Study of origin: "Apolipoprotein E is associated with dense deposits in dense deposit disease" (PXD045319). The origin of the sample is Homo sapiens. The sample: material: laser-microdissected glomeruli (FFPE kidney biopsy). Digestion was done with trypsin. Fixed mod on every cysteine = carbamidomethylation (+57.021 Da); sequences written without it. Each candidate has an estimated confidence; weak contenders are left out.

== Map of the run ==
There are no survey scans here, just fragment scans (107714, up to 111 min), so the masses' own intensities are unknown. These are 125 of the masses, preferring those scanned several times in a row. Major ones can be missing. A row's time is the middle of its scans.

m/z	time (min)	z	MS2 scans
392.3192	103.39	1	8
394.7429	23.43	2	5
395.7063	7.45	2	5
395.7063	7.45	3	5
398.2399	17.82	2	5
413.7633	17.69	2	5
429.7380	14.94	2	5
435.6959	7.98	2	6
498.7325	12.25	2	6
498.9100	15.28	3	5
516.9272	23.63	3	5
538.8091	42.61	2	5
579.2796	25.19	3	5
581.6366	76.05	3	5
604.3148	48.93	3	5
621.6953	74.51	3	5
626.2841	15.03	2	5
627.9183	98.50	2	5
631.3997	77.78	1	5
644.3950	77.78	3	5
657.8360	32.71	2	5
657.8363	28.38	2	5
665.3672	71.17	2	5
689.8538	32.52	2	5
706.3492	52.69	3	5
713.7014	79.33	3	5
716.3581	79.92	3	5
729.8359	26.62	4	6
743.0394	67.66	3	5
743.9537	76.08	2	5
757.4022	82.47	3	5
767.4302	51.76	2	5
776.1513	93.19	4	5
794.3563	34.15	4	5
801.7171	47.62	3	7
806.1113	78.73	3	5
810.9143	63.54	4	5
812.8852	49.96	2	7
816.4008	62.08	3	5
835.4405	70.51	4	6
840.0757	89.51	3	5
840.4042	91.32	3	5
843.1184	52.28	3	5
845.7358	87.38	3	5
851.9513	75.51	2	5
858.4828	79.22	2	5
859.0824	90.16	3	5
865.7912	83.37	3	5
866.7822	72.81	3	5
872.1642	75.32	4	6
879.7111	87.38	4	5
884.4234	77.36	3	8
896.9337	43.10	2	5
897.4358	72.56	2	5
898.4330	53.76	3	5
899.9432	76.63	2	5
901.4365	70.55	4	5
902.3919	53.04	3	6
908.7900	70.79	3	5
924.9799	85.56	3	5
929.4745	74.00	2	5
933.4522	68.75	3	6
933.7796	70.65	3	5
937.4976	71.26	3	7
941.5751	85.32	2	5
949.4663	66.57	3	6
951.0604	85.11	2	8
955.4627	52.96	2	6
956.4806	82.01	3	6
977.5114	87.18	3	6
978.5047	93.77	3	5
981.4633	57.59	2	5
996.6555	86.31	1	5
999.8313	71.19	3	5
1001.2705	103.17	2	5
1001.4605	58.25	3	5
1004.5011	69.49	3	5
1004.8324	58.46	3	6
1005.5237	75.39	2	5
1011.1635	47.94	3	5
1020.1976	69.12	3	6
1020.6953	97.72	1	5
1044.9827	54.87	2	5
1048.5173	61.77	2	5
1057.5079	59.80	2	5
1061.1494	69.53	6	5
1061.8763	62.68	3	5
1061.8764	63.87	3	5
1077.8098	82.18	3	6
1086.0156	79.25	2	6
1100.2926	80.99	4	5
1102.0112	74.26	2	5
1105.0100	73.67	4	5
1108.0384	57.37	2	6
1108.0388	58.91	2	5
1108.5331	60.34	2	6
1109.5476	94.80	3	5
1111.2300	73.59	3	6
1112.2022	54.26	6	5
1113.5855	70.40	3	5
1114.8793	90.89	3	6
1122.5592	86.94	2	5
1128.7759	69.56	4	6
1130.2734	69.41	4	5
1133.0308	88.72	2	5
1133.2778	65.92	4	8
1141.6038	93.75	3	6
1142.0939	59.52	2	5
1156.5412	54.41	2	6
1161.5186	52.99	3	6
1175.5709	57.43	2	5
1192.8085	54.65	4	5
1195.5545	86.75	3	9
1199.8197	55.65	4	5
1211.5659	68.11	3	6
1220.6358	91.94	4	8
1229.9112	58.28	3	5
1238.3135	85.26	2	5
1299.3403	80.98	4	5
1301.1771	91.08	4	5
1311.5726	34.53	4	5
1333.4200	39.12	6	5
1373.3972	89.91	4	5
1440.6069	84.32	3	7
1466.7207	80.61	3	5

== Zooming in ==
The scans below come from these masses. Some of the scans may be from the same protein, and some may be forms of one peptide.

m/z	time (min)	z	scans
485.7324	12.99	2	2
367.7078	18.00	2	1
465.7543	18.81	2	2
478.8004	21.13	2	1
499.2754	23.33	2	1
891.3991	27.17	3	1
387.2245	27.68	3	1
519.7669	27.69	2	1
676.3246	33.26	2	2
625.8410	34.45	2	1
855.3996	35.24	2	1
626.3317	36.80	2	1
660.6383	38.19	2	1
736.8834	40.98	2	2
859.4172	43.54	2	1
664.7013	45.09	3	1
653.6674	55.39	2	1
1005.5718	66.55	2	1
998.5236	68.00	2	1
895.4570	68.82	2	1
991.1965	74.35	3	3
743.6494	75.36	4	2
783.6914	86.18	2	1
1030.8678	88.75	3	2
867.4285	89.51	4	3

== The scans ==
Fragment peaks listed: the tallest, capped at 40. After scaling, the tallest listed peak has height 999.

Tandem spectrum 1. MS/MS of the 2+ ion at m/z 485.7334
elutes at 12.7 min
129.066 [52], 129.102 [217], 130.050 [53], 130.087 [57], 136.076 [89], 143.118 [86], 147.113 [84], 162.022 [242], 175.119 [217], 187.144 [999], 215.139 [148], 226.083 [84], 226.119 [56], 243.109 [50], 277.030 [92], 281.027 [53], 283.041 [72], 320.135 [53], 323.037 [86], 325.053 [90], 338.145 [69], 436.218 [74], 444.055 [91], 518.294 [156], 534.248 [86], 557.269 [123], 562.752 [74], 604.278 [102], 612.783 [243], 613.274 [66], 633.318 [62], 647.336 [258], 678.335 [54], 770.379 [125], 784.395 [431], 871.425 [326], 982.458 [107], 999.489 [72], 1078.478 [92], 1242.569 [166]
Peak labels:
mz,ion
175.119,y1 +R
518.294,y4 +IET
633.318,y5 +D
770.379,y6 +H
338.145,b3 +EAH
320.135,b3-H2O
Candidate: EAHDIETR 90%
Source protein: PX domain-containing protein 1 (PXDC1, Q5TGL8)

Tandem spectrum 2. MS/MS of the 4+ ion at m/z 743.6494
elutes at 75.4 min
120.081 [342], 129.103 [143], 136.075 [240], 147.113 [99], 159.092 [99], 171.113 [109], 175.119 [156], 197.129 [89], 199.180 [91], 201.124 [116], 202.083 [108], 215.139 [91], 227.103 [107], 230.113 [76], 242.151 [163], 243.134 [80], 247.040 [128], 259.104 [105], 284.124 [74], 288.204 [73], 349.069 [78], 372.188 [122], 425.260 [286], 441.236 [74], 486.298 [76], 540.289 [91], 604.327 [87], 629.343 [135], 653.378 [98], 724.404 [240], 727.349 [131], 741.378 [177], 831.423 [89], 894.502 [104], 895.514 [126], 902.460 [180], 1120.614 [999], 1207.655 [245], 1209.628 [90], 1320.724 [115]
Peak labels:
mz,ion
175.119,y1 +R
288.204,y2 +I
425.260,y3 +H
540.289,y4 +D
653.378,y5 +I
724.404,y6 +A
1120.614,y10
1207.655,y11 +S
604.327,y11^2
1320.724,y12 +I
242.151,b3 +AGL
741.378,b8
171.113,GL internal
197.129,TI-H2O internal
201.124,IS internal
202.083,NS internal
215.139,TI internal
227.103,EP internal
243.134,LE internal
259.104,NSG internal
284.124,PEG internal
372.188,NSGL internal
441.236,PETI internal
Candidate: AGLELGAEPETIVNSGLISPEGLAIDHIR 90%
Source protein: Nidogen-2 (NID2, Q14112)

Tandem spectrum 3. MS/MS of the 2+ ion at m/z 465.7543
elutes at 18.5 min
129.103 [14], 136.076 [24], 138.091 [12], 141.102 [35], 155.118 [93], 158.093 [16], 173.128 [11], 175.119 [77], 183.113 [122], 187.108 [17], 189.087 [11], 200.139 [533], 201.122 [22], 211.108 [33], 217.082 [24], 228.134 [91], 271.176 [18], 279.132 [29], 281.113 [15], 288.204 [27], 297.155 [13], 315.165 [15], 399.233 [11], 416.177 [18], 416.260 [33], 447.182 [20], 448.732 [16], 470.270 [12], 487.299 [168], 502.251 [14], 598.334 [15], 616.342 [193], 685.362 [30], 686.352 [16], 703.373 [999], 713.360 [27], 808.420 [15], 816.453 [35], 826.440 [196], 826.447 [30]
Peak labels:
mz,ion
175.119,y1 +R
288.204,y2 +L
416.260,y3 +Q
487.299,y4 +A
616.342,y5 +E
703.373,y6 +S
816.453,y7 +L
228.134,b2 +NL
315.165,b3 +S
158.093,y1-NH3
271.176,y2-NH3
399.233,y3-NH3
470.270,y4-NH3
598.334,y5-H2O
685.362,y6-H2O
686.352,y6-NH3
211.108,b2-NH3
297.155,b3-H2O
200.139,a2
173.128,LS-CO internal
183.113,LS-H2O internal
189.087,SE-CO internal
201.122,LS internal
217.082,SE internal
416.177,SEAQ internal
Candidate: NLSEAQLR 99%
Source protein: Calmodulin-like protein 5 (CALML5, Q9NZT1), a common contaminant

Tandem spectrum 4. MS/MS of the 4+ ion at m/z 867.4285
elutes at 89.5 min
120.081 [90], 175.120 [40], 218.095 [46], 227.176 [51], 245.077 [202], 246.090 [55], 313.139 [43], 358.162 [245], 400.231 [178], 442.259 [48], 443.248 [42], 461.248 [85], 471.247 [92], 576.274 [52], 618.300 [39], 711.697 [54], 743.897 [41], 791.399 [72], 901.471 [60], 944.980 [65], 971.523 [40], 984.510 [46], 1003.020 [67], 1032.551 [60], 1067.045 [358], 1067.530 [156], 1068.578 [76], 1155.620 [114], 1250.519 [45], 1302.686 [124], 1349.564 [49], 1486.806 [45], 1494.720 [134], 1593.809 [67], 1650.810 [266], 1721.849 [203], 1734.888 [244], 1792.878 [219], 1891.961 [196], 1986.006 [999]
Peak labels:
mz,ion
175.120,y1 +R
461.248,y4 +GQT
576.274,y5 +N(+0.98)
791.399,y7 +SK
1032.551,y10 +AGI
1494.720,y14
1593.809,y15 +V
1650.810,y16 +G
1721.849,y17 +A
1792.878,y18 +A
1891.961,y19 +V
1003.020,y20^2 +I
246.090,b2 +NM
618.300,b6
1250.519,b12
1349.564,b13 +V
218.095,a2
120.081,F immonium
Candidate: NMITGTSQADCAVLIVAAGVGEFEAGISKN(+0.98)GQTR 90%
Source protein: Elongation factor 1-alpha 1 (EEF1A1, P68104) (or a close relative)

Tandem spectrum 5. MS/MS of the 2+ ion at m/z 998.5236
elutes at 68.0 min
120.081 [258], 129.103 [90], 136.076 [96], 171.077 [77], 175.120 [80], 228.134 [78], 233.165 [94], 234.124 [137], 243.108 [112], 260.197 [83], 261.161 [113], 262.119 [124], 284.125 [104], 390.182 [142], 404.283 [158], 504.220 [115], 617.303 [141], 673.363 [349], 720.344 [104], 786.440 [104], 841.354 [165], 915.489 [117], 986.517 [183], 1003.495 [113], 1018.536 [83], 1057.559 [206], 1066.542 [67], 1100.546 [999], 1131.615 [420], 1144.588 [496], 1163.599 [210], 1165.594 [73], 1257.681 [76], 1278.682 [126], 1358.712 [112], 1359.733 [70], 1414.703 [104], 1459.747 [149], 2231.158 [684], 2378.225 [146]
Peak labels:
mz,ion
175.120,y1 +R
673.363,y7
786.440,y8 +L
915.489,y9 +E
986.517,y10 +A
1057.559,y11 +A
1144.588,y12 +S
1257.681,y13 +L
1358.712,y14 +T
1459.747,y15 +T
261.161,b2 +FL
233.165,a2
120.081,F immonium
Candidate: FLEFTTLSAAELPGSSAVR 99%
Source protein: Raftlin (RFTN1, Q14699)
Probably co-isolated: NFQNIFPPSATLHLSNIPPSVSEEDLK (3+, m/z 998.85): y2 260.197, b2 262.119, b4 504.220, b5 617.303, y9 1003.495, y10 1100.546, y13 1414.703, y21 2231.158, y22 2378.225

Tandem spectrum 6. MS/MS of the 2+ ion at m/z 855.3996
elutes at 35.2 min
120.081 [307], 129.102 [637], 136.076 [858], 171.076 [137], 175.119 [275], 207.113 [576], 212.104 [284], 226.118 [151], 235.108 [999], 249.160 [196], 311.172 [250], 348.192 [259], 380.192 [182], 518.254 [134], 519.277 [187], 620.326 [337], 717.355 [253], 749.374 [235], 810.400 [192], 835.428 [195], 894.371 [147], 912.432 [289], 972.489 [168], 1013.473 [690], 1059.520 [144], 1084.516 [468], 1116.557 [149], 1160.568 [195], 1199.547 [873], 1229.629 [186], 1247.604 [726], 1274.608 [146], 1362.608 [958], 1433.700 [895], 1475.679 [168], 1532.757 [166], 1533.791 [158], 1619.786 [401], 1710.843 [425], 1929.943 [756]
Peak labels:
mz,ion
519.277,y4
620.326,y5 +T
749.374,y6 +E
912.432,y7 +Y
1013.473,y8 +T
1084.516,y9 +A
1199.547,y10 +D
1362.608,y11 +Y
1475.679,y12 +L
235.108,b2 +YA
348.192,b3 +L
129.102,y1-H2O
207.113,a2
136.076,Y immonium
Candidate: YALYDATYETK(+27.99)ESK 85%
Source protein: Cofilin-1 (CFL1, P23528) (or a close relative)

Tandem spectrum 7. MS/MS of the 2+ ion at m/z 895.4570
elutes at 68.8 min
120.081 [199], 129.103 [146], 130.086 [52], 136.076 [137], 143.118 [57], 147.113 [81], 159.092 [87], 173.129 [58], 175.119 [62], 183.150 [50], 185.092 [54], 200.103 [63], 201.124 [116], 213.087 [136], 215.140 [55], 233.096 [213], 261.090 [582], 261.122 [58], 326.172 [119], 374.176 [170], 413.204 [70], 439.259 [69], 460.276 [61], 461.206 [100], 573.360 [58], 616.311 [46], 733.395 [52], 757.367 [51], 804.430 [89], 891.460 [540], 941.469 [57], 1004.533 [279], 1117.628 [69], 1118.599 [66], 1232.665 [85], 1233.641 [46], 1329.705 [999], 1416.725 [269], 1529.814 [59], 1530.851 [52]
Peak labels:
mz,ion
147.113,y1 +K
460.276,y4 +ALE
573.360,y5 +L
733.395,y6 +C
804.430,y7 +A
891.460,y8 +S
1004.533,y9 +I
1117.628,y10 +L
1232.665,y11 +D
1329.705,y12 +P
1416.725,y13 +S
1529.814,y14 +L
261.090,b2 +ME
374.176,b3 +L
461.206,b4 +S
129.103,y1-H2O
130.086,y1-NH3
233.096,a2
173.129,LS-CO internal
185.092,SP internal
201.124,LS internal
213.087,PD internal
326.172,PDL internal
413.204,LSPD internal
Candidate: MELSPDLISACLALEK 99%
Source protein: KN motif and ankyrin repeat domain-containing protein 2 (KANK2, Q63ZY3)

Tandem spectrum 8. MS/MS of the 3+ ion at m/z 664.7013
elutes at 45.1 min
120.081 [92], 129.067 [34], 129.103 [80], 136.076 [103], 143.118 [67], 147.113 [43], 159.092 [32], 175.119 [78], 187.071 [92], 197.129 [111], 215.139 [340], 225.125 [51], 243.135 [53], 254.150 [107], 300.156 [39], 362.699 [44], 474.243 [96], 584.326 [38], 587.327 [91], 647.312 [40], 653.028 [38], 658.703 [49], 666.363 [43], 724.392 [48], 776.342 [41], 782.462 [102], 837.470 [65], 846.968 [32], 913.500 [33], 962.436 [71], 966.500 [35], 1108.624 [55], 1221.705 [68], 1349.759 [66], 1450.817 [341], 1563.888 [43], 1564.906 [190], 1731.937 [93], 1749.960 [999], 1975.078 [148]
Peak labels:
mz,ion
175.119,y1 +R
474.243,y4 +QGN
587.327,y5 +I
724.392,y6 +H
362.699,y6^2
837.470,y7 +L
966.500,y8 +E
1108.624,y9 +K(+14.02)
1221.705,y10 +L
1349.759,y11 +Q
1450.817,y12 +T
1563.888,y13 +L
782.462,y13^2
846.968,y14^2 +E
1749.960,y15 +G
243.135,b2 +EI
300.156,b3 +G
1731.937,y15-H2O
225.125,b2-H2O
215.139,a2
658.703,prec-H2O^3
187.071,GE internal
Candidate: EIGELTQLK(+14.02)ELHIQGNR 85%
Source protein: Ras suppressor protein 1 (RSU1, Q15404)

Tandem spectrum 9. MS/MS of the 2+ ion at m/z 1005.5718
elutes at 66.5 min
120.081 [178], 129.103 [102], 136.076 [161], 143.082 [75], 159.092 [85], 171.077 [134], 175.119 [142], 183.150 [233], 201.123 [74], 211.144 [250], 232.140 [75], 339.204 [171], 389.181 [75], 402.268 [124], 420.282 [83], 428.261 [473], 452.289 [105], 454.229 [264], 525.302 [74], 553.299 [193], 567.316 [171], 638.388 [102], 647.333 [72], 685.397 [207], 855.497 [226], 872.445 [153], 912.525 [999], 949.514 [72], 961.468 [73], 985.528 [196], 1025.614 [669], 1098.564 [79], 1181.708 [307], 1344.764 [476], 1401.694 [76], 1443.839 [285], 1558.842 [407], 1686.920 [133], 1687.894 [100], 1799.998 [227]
Peak labels:
mz,ion
175.119,y1 +R
232.140,y2 +G
428.261,y4 +PV
685.397,y7 +GTV
855.497,y9 +GI
912.525,y10 +G
1025.614,y11 +I
1181.708,y12 +K(+27.99)
1344.764,y13 +Y
1443.839,y14 +V
1558.842,y15 +D
1686.920,y16 +Q
1799.998,y17 +L
211.144,b2 +LP
452.289,b4 +LQ
567.316,b5 +D
985.528,b8 +VYK(+27.99)
183.150,a2
201.123,TV internal
339.204,PLQ internal
454.229,PLQD internal
553.299,PLQDV internal
136.076,Y immonium
Candidate: LPLQDVYK(+27.99)IGGIGTVPVGR 90%
Source protein: Elongation factor 1-alpha 1 (EEF1A1, P68104) (or a close relative)

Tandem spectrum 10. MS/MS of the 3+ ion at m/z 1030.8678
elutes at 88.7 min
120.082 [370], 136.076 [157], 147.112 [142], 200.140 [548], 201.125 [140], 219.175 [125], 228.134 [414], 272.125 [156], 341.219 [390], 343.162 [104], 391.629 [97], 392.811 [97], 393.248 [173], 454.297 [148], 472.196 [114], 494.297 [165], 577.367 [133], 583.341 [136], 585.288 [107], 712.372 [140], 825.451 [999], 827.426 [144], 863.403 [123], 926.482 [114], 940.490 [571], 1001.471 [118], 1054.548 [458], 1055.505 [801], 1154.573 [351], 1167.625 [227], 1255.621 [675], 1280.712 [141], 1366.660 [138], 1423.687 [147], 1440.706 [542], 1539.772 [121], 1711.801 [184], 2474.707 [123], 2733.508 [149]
Peak labels:
mz,ion
147.112,y1 +K
393.248,y3 +FV
494.297,y4 +T
825.451,y7 +PYA
940.490,y8 +D
1055.505,y9 +D
1154.573,y10 +V
1255.621,y11 +T
1440.706,y13 +GQ
1539.772,y14 +V
1711.801,y16 +GD
228.134,b2 +NI
341.219,b3 +I
454.297,b4 +L
583.341,b5 +E
1054.548,b9
1167.625,b10 +I
1280.712,b11 +L
1366.660,y12-NH3
1423.687,y13-NH3
200.140,a2
201.125,TV internal
272.125,VGD internal
343.162,EGK(+27.99) internal
120.082,F immonium
136.076,Y immonium
Candidate: NIILEEGK(+27.99)EILVGDVGQTVDDPYATFVK 90%
Source protein: Cofilin-1 (CFL1, P23528)

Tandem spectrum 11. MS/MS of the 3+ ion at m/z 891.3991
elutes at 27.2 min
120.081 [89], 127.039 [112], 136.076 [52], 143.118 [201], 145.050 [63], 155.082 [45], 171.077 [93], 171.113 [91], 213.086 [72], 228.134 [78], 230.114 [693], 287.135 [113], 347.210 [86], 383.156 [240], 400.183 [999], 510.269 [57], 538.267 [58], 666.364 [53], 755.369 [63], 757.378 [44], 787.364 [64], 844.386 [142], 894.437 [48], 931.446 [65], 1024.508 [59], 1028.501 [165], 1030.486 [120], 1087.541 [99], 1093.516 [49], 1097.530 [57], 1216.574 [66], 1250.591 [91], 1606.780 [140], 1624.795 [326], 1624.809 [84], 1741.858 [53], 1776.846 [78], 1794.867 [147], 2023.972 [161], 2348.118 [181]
Peak labels:
mz,ion
1250.591,y10
844.386,b7
1776.846,b15
Candidate: VWDKEGEMEVAM(+15.99)QKVNTMWQES at M+1 15%; else AASQTSEM(+15.99)KDKSN(+0.98)GLESQVNQCDK 15%

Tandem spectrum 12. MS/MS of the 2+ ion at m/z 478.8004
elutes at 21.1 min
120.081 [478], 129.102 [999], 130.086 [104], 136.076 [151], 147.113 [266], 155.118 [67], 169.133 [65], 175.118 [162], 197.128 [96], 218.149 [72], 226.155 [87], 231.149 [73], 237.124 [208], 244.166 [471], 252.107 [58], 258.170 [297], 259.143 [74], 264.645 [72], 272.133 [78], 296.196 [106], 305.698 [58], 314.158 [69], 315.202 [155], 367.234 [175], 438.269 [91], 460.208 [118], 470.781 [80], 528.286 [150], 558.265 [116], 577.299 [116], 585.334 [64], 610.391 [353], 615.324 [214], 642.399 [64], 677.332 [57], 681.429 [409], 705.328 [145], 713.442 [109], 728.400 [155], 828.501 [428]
Peak labels:
mz,ion
147.113,y1 +K
244.166,y2 +P
315.202,y3 +A
610.391,y6 +PVV
305.698,y6^2
681.429,y7 +A
828.501,y8 +F
642.399,b6
713.442,b7 +A
129.102,y1-H2O
130.086,y1-NH3
226.155,y2-H2O
259.143,b2-NH3
169.133,PV-CO internal
197.128,PV internal
296.196,PVV internal
367.234,APVV internal
120.081,F immonium
Candidate: KFAPVVAPK 99%
Source protein: Lipoma-preferred partner (LPP, Q93052)

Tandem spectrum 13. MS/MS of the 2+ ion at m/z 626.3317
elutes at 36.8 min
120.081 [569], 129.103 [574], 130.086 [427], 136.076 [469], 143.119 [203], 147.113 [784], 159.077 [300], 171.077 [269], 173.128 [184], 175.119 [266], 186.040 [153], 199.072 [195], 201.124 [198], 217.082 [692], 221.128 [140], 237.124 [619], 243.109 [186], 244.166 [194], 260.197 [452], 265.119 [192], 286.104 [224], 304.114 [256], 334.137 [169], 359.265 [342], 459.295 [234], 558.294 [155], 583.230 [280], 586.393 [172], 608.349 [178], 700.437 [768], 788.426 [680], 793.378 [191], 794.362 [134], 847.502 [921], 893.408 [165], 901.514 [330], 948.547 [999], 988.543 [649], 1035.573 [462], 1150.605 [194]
Peak labels:
mz,ion
147.113,y1 +K
260.197,y2 +L
359.265,y3 +V
586.393,y5 +QV
700.437,y6 +N
847.502,y7 +F
948.547,y8 +T
1035.573,y9 +S
1150.605,y10 +N(+0.98)
217.082,b2 +TN(+0.98)
304.114,b3 +S
893.408,b8
129.103,y1-H2O
130.086,y1-NH3
199.072,b2-H2O
286.104,b3-H2O
243.109,NQ internal
120.081,F immonium
Candidate: TN(+0.98)STFNQVVLK 99%
Source protein: Large ribosomal subunit protein eL18 (RPL18, Q07020)

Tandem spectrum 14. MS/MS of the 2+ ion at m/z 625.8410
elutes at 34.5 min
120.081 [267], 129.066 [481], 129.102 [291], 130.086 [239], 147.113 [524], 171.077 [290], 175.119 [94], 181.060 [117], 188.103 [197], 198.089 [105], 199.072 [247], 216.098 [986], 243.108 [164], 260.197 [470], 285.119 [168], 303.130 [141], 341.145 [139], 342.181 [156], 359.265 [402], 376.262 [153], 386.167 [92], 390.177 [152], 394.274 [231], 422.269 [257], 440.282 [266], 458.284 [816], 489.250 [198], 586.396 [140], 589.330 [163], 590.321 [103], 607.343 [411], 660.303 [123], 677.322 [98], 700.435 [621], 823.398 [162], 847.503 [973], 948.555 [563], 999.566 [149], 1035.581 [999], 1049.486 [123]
Relative to scan 13, the neutral mass is about 0.98 Da lighter. Shared peaks include scan 13's y1, y2, y3, y5, y6, y7, y8 and y9. Moved by the same mass: that scan's b2 to 216.098, b3 to 303.130.
Peak labels:
mz,ion
147.113,y1 +K
260.197,y2 +L
359.265,y3 +V
586.396,y5 +QV
700.435,y6 +N
847.503,y7 +F
948.555,y8 +T
1035.581,y9 +S
216.098,b2 +TN
303.130,b3 +S
129.102,y1-H2O
130.086,y1-NH3
198.089,b2-H2O
199.072,b2-NH3
285.119,b3-H2O
386.167,b4-H2O
188.103,a2
243.108,NQ internal
390.177,FNQ internal
120.081,F immonium
Candidate: TNSTFNQVVLK 99%
Source protein: Large ribosomal subunit protein eL18 (RPL18, Q07020)

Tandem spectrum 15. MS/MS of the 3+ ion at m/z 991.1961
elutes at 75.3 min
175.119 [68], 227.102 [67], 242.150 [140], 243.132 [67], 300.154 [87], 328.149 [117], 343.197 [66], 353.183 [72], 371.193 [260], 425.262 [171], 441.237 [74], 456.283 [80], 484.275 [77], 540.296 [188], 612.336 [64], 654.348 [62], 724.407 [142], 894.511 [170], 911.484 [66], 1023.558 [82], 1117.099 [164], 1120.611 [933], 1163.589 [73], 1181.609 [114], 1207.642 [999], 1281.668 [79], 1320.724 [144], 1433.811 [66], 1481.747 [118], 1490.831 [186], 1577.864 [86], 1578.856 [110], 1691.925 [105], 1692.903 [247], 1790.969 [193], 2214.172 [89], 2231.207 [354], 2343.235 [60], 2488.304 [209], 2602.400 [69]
The same neutral mass as scan 2, at another charge and at about the same time. Shared peaks include scan 2's b3, y1, y3, y6, y10, y11 and y12.
Peak labels:
mz,ion
175.119,y1 +R
425.262,y3 +HI
724.407,y6 +AID
894.511,y8 +GL
1023.558,y9 +E
1120.611,y10 +P
1207.642,y11 +S
1320.724,y12 +I
1433.811,y13 +L
1490.831,y14 +G
1577.864,y15 +S
1790.969,y17 +VN
2231.207,y21
2488.304,y24 +GAE
242.150,b3 +AGL
371.193,b4 +E
484.275,b5 +L
612.336,b7 +GA
1181.609,b12
1481.747,b15 +VNS
2214.172,y21-NH3
2343.235,y22-NH3
353.183,b4-H2O
1163.589,b12-H2O
343.197,a4
456.283,a5
227.102,EP internal
243.132,LE internal
300.154,GLE internal
328.149,PET internal
441.237,PETI internal
654.348,PETIVN internal
1578.856,y15+i
Candidate: AGLELGAEPETIVNSGLISPEGLAIDHIR 99%
Source protein: Nidogen-2 (NID2, Q14112)

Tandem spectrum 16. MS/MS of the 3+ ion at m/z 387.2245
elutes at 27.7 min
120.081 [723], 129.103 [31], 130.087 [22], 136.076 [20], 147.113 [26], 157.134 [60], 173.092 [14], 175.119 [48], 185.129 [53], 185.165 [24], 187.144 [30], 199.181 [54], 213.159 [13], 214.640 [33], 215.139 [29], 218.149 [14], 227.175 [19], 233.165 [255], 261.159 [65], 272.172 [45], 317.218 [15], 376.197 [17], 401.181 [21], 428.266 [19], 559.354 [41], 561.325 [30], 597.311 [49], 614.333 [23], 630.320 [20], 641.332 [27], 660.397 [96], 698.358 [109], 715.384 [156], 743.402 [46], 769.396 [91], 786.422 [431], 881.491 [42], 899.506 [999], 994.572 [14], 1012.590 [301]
Peak labels:
mz,ion
175.119,y1 +R
272.172,y2 +P
214.640,y3^2 +R
614.333,y5 +GE
715.384,y6 +T
786.422,y7 +A
899.506,y8 +I
1012.590,y9 +L
261.159,b2 +FL
597.311,y5-NH3
698.358,y6-NH3
769.396,y7-NH3
881.491,y8-H2O
994.572,y9-H2O
233.165,a2
157.134,IA-CO internal
173.092,AT internal
185.129,IA internal
199.181,LI-CO internal
227.175,LI internal
120.081,F immonium
Candidate: FLIATGERPR 99%
Source protein: Thioredoxin reductase 1, cytoplasmic (TXNRD1, Q16881)

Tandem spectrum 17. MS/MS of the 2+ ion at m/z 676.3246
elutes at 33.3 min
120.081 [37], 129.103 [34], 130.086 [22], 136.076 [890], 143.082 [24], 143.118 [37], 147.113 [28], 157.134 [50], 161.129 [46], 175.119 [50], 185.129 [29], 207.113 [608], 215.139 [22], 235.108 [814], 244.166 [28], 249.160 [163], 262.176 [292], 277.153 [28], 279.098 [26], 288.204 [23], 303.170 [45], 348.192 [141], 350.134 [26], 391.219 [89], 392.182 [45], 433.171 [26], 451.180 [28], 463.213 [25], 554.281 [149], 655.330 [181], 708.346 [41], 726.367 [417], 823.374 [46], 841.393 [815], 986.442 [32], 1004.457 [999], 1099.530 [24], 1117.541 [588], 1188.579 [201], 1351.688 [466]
Relative to scan 6, this peptide measures about 358.15 Da lighter. Recurring here: scan 6's b2 and b3. Shifted by that mass: scan 6's y4 to 161.129 (y1 here), y5 to 262.176 (y2 here), y6 to 391.219 (y3 here), y7 to 554.281 (y4 here), y8 to 655.330 (y5 here).
Peak labels:
mz,ion
161.129,y1 +K(+14.02)
262.176,y2 +T
391.219,y3 +E
554.281,y4 +Y
655.330,y5 +T
726.367,y6 +A
841.393,y7 +D
1004.457,y8 +Y
1117.541,y9 +L
1188.579,y10 +A
235.108,b2 +YA
348.192,b3 +L
143.118,y1-H2O
244.166,y2-H2O
986.442,y8-H2O
1099.530,y9-H2O
207.113,a2
157.134,AL-CO internal
185.129,AL internal
249.160,LY-CO internal
277.153,LY internal
279.098,YD internal
350.134,YDA internal
392.182,LYD internal
451.180,YDAT internal
136.076,Y immonium
Candidate: YALYDATYETK(+14.02) 70%
Source protein: Cofilin-1 (CFL1, P23528) (or a close relative), if the peptide is right

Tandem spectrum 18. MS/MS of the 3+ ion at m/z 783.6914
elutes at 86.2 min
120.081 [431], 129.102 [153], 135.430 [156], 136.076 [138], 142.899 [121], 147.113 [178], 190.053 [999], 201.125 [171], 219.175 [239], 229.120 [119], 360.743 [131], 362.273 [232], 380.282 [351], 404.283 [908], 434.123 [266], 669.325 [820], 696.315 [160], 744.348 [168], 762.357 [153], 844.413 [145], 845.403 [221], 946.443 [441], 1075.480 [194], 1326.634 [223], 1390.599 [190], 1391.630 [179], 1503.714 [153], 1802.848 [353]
Peak labels:
mz,ion
744.348,y6
845.403,y7 +T
946.443,y8 +T
1075.480,y9 +E
1503.714,y13
844.413,y15^2 +AL
1802.848,y16 +D
190.053,b1 +(+42.01)-M(+15.99)
434.123,b3 +ED
1326.634,y12-CH4SO
762.357,prec-CH4SO^3
Candidate: (+42.01)-M(+15.99)EDLDALLSDLETTTSHM(+15.99)PR 90%
Source protein: Transforming growth factor beta-1-induced transcript 1 protein (TGFB1I1, O43294)

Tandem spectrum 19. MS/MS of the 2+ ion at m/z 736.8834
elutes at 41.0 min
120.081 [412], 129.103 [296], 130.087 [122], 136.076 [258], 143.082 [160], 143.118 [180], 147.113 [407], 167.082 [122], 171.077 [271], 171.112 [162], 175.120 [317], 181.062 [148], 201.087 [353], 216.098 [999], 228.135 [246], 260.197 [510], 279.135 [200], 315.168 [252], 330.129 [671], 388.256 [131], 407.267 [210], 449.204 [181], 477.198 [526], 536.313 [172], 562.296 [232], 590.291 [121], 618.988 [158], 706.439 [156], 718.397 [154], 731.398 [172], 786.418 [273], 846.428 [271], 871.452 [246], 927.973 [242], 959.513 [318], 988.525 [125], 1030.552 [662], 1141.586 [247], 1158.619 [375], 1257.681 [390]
Peak labels:
mz,ion
147.113,y1 +K
260.197,y2 +L
388.256,y4 +GA
731.398,y7 +DEV
846.428,y8 +D
959.513,y9 +L
1030.552,y10 +A
1158.619,y11 +Q
1257.681,y12 +V
216.098,b2 +SQ
315.168,b3 +V
129.103,y1-H2O
130.087,y1-NH3
1141.586,y11-NH3
228.135,QV internal
Candidate: SQVQALDDEVGALK 99%
Source protein: Multimerin-2 (MMRN2, Q9H8L6)

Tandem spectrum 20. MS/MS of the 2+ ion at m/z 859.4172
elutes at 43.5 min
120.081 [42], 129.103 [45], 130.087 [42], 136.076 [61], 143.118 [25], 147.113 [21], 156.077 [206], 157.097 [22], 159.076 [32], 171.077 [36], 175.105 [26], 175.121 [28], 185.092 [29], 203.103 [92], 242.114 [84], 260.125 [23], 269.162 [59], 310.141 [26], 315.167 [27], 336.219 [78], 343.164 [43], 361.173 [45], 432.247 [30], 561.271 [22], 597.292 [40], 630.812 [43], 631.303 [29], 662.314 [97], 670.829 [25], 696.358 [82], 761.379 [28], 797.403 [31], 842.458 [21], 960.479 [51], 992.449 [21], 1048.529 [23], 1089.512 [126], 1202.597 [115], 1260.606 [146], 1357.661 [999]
Peak labels:
mz,ion
156.077,y1 +H
269.162,y2 +L
561.271,y4 +YE
662.314,y5 +T
761.379,y6 +V
1048.529,y9 +SSL
1260.606,y11 +PD
630.812,y11^2
1357.661,y12 +P
203.103,b2 +TT
260.125,b3 +G
361.173,b4 +T
185.092,b2-H2O
242.114,b3-H2O
343.164,b4-H2O
175.105,a2
159.076,TG internal
310.141,PPD internal
597.292,PPDSSL internal
136.076,Y immonium
Candidate: TTGTPPDSSLVTYELH 99%
Source protein: Dynactin subunit 2 (DCTN2, Q13561)

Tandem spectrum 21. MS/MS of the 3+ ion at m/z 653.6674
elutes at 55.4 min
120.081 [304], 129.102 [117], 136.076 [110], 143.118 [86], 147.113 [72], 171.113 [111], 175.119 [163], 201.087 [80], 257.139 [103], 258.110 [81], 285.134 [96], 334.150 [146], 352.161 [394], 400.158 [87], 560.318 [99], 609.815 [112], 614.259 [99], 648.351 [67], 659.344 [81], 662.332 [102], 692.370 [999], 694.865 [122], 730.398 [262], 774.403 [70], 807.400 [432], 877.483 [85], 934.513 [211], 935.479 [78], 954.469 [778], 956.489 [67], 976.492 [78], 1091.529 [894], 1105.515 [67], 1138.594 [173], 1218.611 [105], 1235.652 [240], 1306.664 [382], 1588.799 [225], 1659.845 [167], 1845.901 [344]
Peak labels:
mz,ion
175.119,y1 +R
774.403,y7
976.492,y9 +AM
1105.515,y10 +E
1218.611,y11 +I
609.815,y11^2
659.344,y12^2 +V
694.865,y13^2 +A
1588.799,y15 +EA
1659.845,y16 +A
1845.901,y18 +GE
171.113,b2 +IG
143.118,a2
258.110,GEA internal
Candidate: IGEAEAAVIEAMGK(+14.02)AEAER 55%; else IGEAEAAVIEAMGKAE(+14.02)AER 15%; else IGEAEAAVIEAMGKAEAE(+14.02)R 15%
Source protein: Flotillin-2 (FLOT2, Q14254)

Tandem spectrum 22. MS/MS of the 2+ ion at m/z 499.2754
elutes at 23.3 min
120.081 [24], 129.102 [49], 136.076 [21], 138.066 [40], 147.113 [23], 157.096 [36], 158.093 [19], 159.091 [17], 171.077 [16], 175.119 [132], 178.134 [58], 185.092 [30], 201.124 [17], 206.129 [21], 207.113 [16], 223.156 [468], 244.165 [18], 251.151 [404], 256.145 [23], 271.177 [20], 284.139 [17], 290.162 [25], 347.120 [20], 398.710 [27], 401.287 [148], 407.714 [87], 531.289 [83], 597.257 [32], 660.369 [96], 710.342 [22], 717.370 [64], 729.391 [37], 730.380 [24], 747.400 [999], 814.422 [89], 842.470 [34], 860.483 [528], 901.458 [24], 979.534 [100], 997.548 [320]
Peak labels:
mz,ion
175.119,y1 +R
401.287,y3 +LL
660.369,y6 +SGD
747.400,y7 +S
860.483,y8 +L
251.151,b2 +HL
597.257,b6
710.342,b7 +L
158.093,y1-NH3
271.177,y2-NH3
729.391,y7-H2O
730.380,y7-NH3
842.470,y8-H2O
223.156,a2
997.548,prec
201.124,LS internal
347.120,SSGD internal
Candidate: HLSSGDLLR 99%
Source protein: GTP:AMP phosphotransferase AK3, mitochondrial (AK3, Q9UIJ7)

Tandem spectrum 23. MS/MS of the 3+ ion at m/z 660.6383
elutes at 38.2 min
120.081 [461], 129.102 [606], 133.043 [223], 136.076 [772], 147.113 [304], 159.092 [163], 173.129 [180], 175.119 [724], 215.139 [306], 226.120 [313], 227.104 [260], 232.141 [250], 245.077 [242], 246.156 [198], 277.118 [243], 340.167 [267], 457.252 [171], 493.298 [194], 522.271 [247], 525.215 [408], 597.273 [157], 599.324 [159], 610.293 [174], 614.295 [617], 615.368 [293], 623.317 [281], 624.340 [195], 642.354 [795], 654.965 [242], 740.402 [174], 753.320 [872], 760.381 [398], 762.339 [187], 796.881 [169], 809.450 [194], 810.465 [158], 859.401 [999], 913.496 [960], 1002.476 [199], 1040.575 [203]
Peak labels:
mz,ion
175.119,y1 +R
246.156,y2 +A
522.271,y4 +FE
623.317,y5 +T
760.381,y6 +H
1002.476,y8 +NQ
614.295,y10^2 +PQ
796.881,y13^2 +HLD
525.215,b4
753.320,b6 +LD
654.965,prec-NH3^3
120.081,F immonium
Candidate: (-17.03)-QFEHLDPQNQHTFEAR 99%
Source protein: Nucleobindin-1 (NUCB1, Q02818)

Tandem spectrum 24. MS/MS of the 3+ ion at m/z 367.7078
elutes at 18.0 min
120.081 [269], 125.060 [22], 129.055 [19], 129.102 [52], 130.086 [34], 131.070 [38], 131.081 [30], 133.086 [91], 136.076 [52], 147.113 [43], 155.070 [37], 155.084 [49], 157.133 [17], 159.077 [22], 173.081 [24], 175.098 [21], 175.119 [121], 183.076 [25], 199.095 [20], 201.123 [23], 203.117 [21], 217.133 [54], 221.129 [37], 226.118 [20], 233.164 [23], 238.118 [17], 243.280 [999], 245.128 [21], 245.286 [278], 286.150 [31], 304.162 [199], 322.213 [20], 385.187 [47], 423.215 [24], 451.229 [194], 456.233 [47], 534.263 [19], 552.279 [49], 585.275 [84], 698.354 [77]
Peak labels: no ion series assigned
Candidate: no confident match

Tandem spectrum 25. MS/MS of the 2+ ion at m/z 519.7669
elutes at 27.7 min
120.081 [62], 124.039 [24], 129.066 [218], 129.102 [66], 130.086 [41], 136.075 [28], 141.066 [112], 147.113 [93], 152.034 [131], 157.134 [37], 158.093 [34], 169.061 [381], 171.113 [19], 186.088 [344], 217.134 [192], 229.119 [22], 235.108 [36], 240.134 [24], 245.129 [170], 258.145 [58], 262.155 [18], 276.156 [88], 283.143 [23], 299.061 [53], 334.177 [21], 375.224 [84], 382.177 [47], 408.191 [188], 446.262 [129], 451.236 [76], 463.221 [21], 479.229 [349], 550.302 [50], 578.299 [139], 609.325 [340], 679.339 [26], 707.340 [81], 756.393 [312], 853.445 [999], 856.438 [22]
Peak labels:
mz,ion
147.113,y1 +K
276.156,y2 +E
375.224,y3 +V
446.262,y4 +A
609.325,y5 +Y
756.393,y6 +F
853.445,y7 +P
186.088,b2 +GQ
283.143,b3 +P
129.102,y1-H2O
130.086,y1-NH3
258.145,y2-H2O
169.061,b2-NH3
158.093,a2
171.113,AV internal
217.134,PF-CO internal
229.119,VE internal
235.108,YA internal
245.129,PF internal
334.177,YAV internal
382.177,FYA internal
408.191,PFY internal
463.221,YAVE internal
479.229,PFYA internal
578.299,PFYAV internal
707.340,PFYAVE internal
120.081,F immonium
136.075,Y immonium
Candidate: GQPFYAVEK 99%
Source protein: Lipoma-preferred partner (LPP, Q93052)

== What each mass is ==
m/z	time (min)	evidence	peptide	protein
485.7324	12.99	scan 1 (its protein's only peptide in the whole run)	EAHDIETR	PXDC1 (rests on one peptide)
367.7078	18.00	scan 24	not assigned	-
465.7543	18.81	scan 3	NLSEAQLR	CALML5, a contaminant
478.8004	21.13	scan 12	KFAPVVAPK	LPP
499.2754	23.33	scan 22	HLSSGDLLR	AK3
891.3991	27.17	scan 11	VWDKEGEMEVAM(+15.99)QKVNTMWQES at M+1 (only a guess)	-
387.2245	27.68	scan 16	FLIATGERPR	TXNRD1
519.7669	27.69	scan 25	GQPFYAVEK	LPP
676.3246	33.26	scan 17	YALYDATYETK(+14.02) (uncertain)	CFL1 (or a close relative), if the peptide is right
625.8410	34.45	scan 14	TNSTFNQVVLK	RPL18
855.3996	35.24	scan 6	YALYDATYETK(+27.99)ESK	CFL1 (or a close relative)
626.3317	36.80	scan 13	TN(+0.98)STFNQVVLK	RPL18
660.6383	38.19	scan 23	(-17.03)-QFEHLDPQNQHTFEAR	NUCB1
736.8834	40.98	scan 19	SQVQALDDEVGALK	MMRN2
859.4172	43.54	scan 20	TTGTPPDSSLVTYELH	DCTN2
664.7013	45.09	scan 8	EIGELTQLK(+14.02)ELHIQGNR	RSU1
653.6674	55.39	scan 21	IGEAEAAVIEAMGK(+14.02)AEAER (site uncertain)	FLOT2
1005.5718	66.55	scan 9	LPLQDVYK(+27.99)IGGIGTVPVGR	EEF1A1 (or a close relative)
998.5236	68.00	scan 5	FLEFTTLSAAELPGSSAVR	RFTN1
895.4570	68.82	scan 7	MELSPDLISACLALEK	KANK2
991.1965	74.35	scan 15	AGLELGAEPETIVNSGLISPEGLAIDHIR	NID2
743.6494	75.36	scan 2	AGLELGAEPETIVNSGLISPEGLAIDHIR	NID2
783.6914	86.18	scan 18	(+42.01)-M(+15.99)EDLDALLSDLETTTSHM(+15.99)PR	TGFB1I1
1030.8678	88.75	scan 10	NIILEEGK(+27.99)EILVGDVGQTVDDPYATFVK	CFL1
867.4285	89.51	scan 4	NMITGTSQADCAVLIVAAGVGEFEAGISKN(+0.98)GQTR	EEF1A1 (or a close relative)

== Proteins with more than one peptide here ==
- Scans 4 and 9: 2 peptides of Elongation factor 1-alpha 1 (EEF1A1, P68104). These scans cover residues 101-134 and 248-266 of its 462 residues. Each could also come from a close relative.
- Scans 6 and 10: 2 peptides of Cofilin-1 (CFL1, P23528). These scans cover residues 46-73 and 82-95 of its 166 residues. 1 of the peptides could also come from a close relative. Scan 17 may belong here too.
- Scans 12 and 25: 2 peptides of Lipoma-preferred partner (LPP, Q93052). These scans cover residues 44-52 and 453-461 of its 612 residues.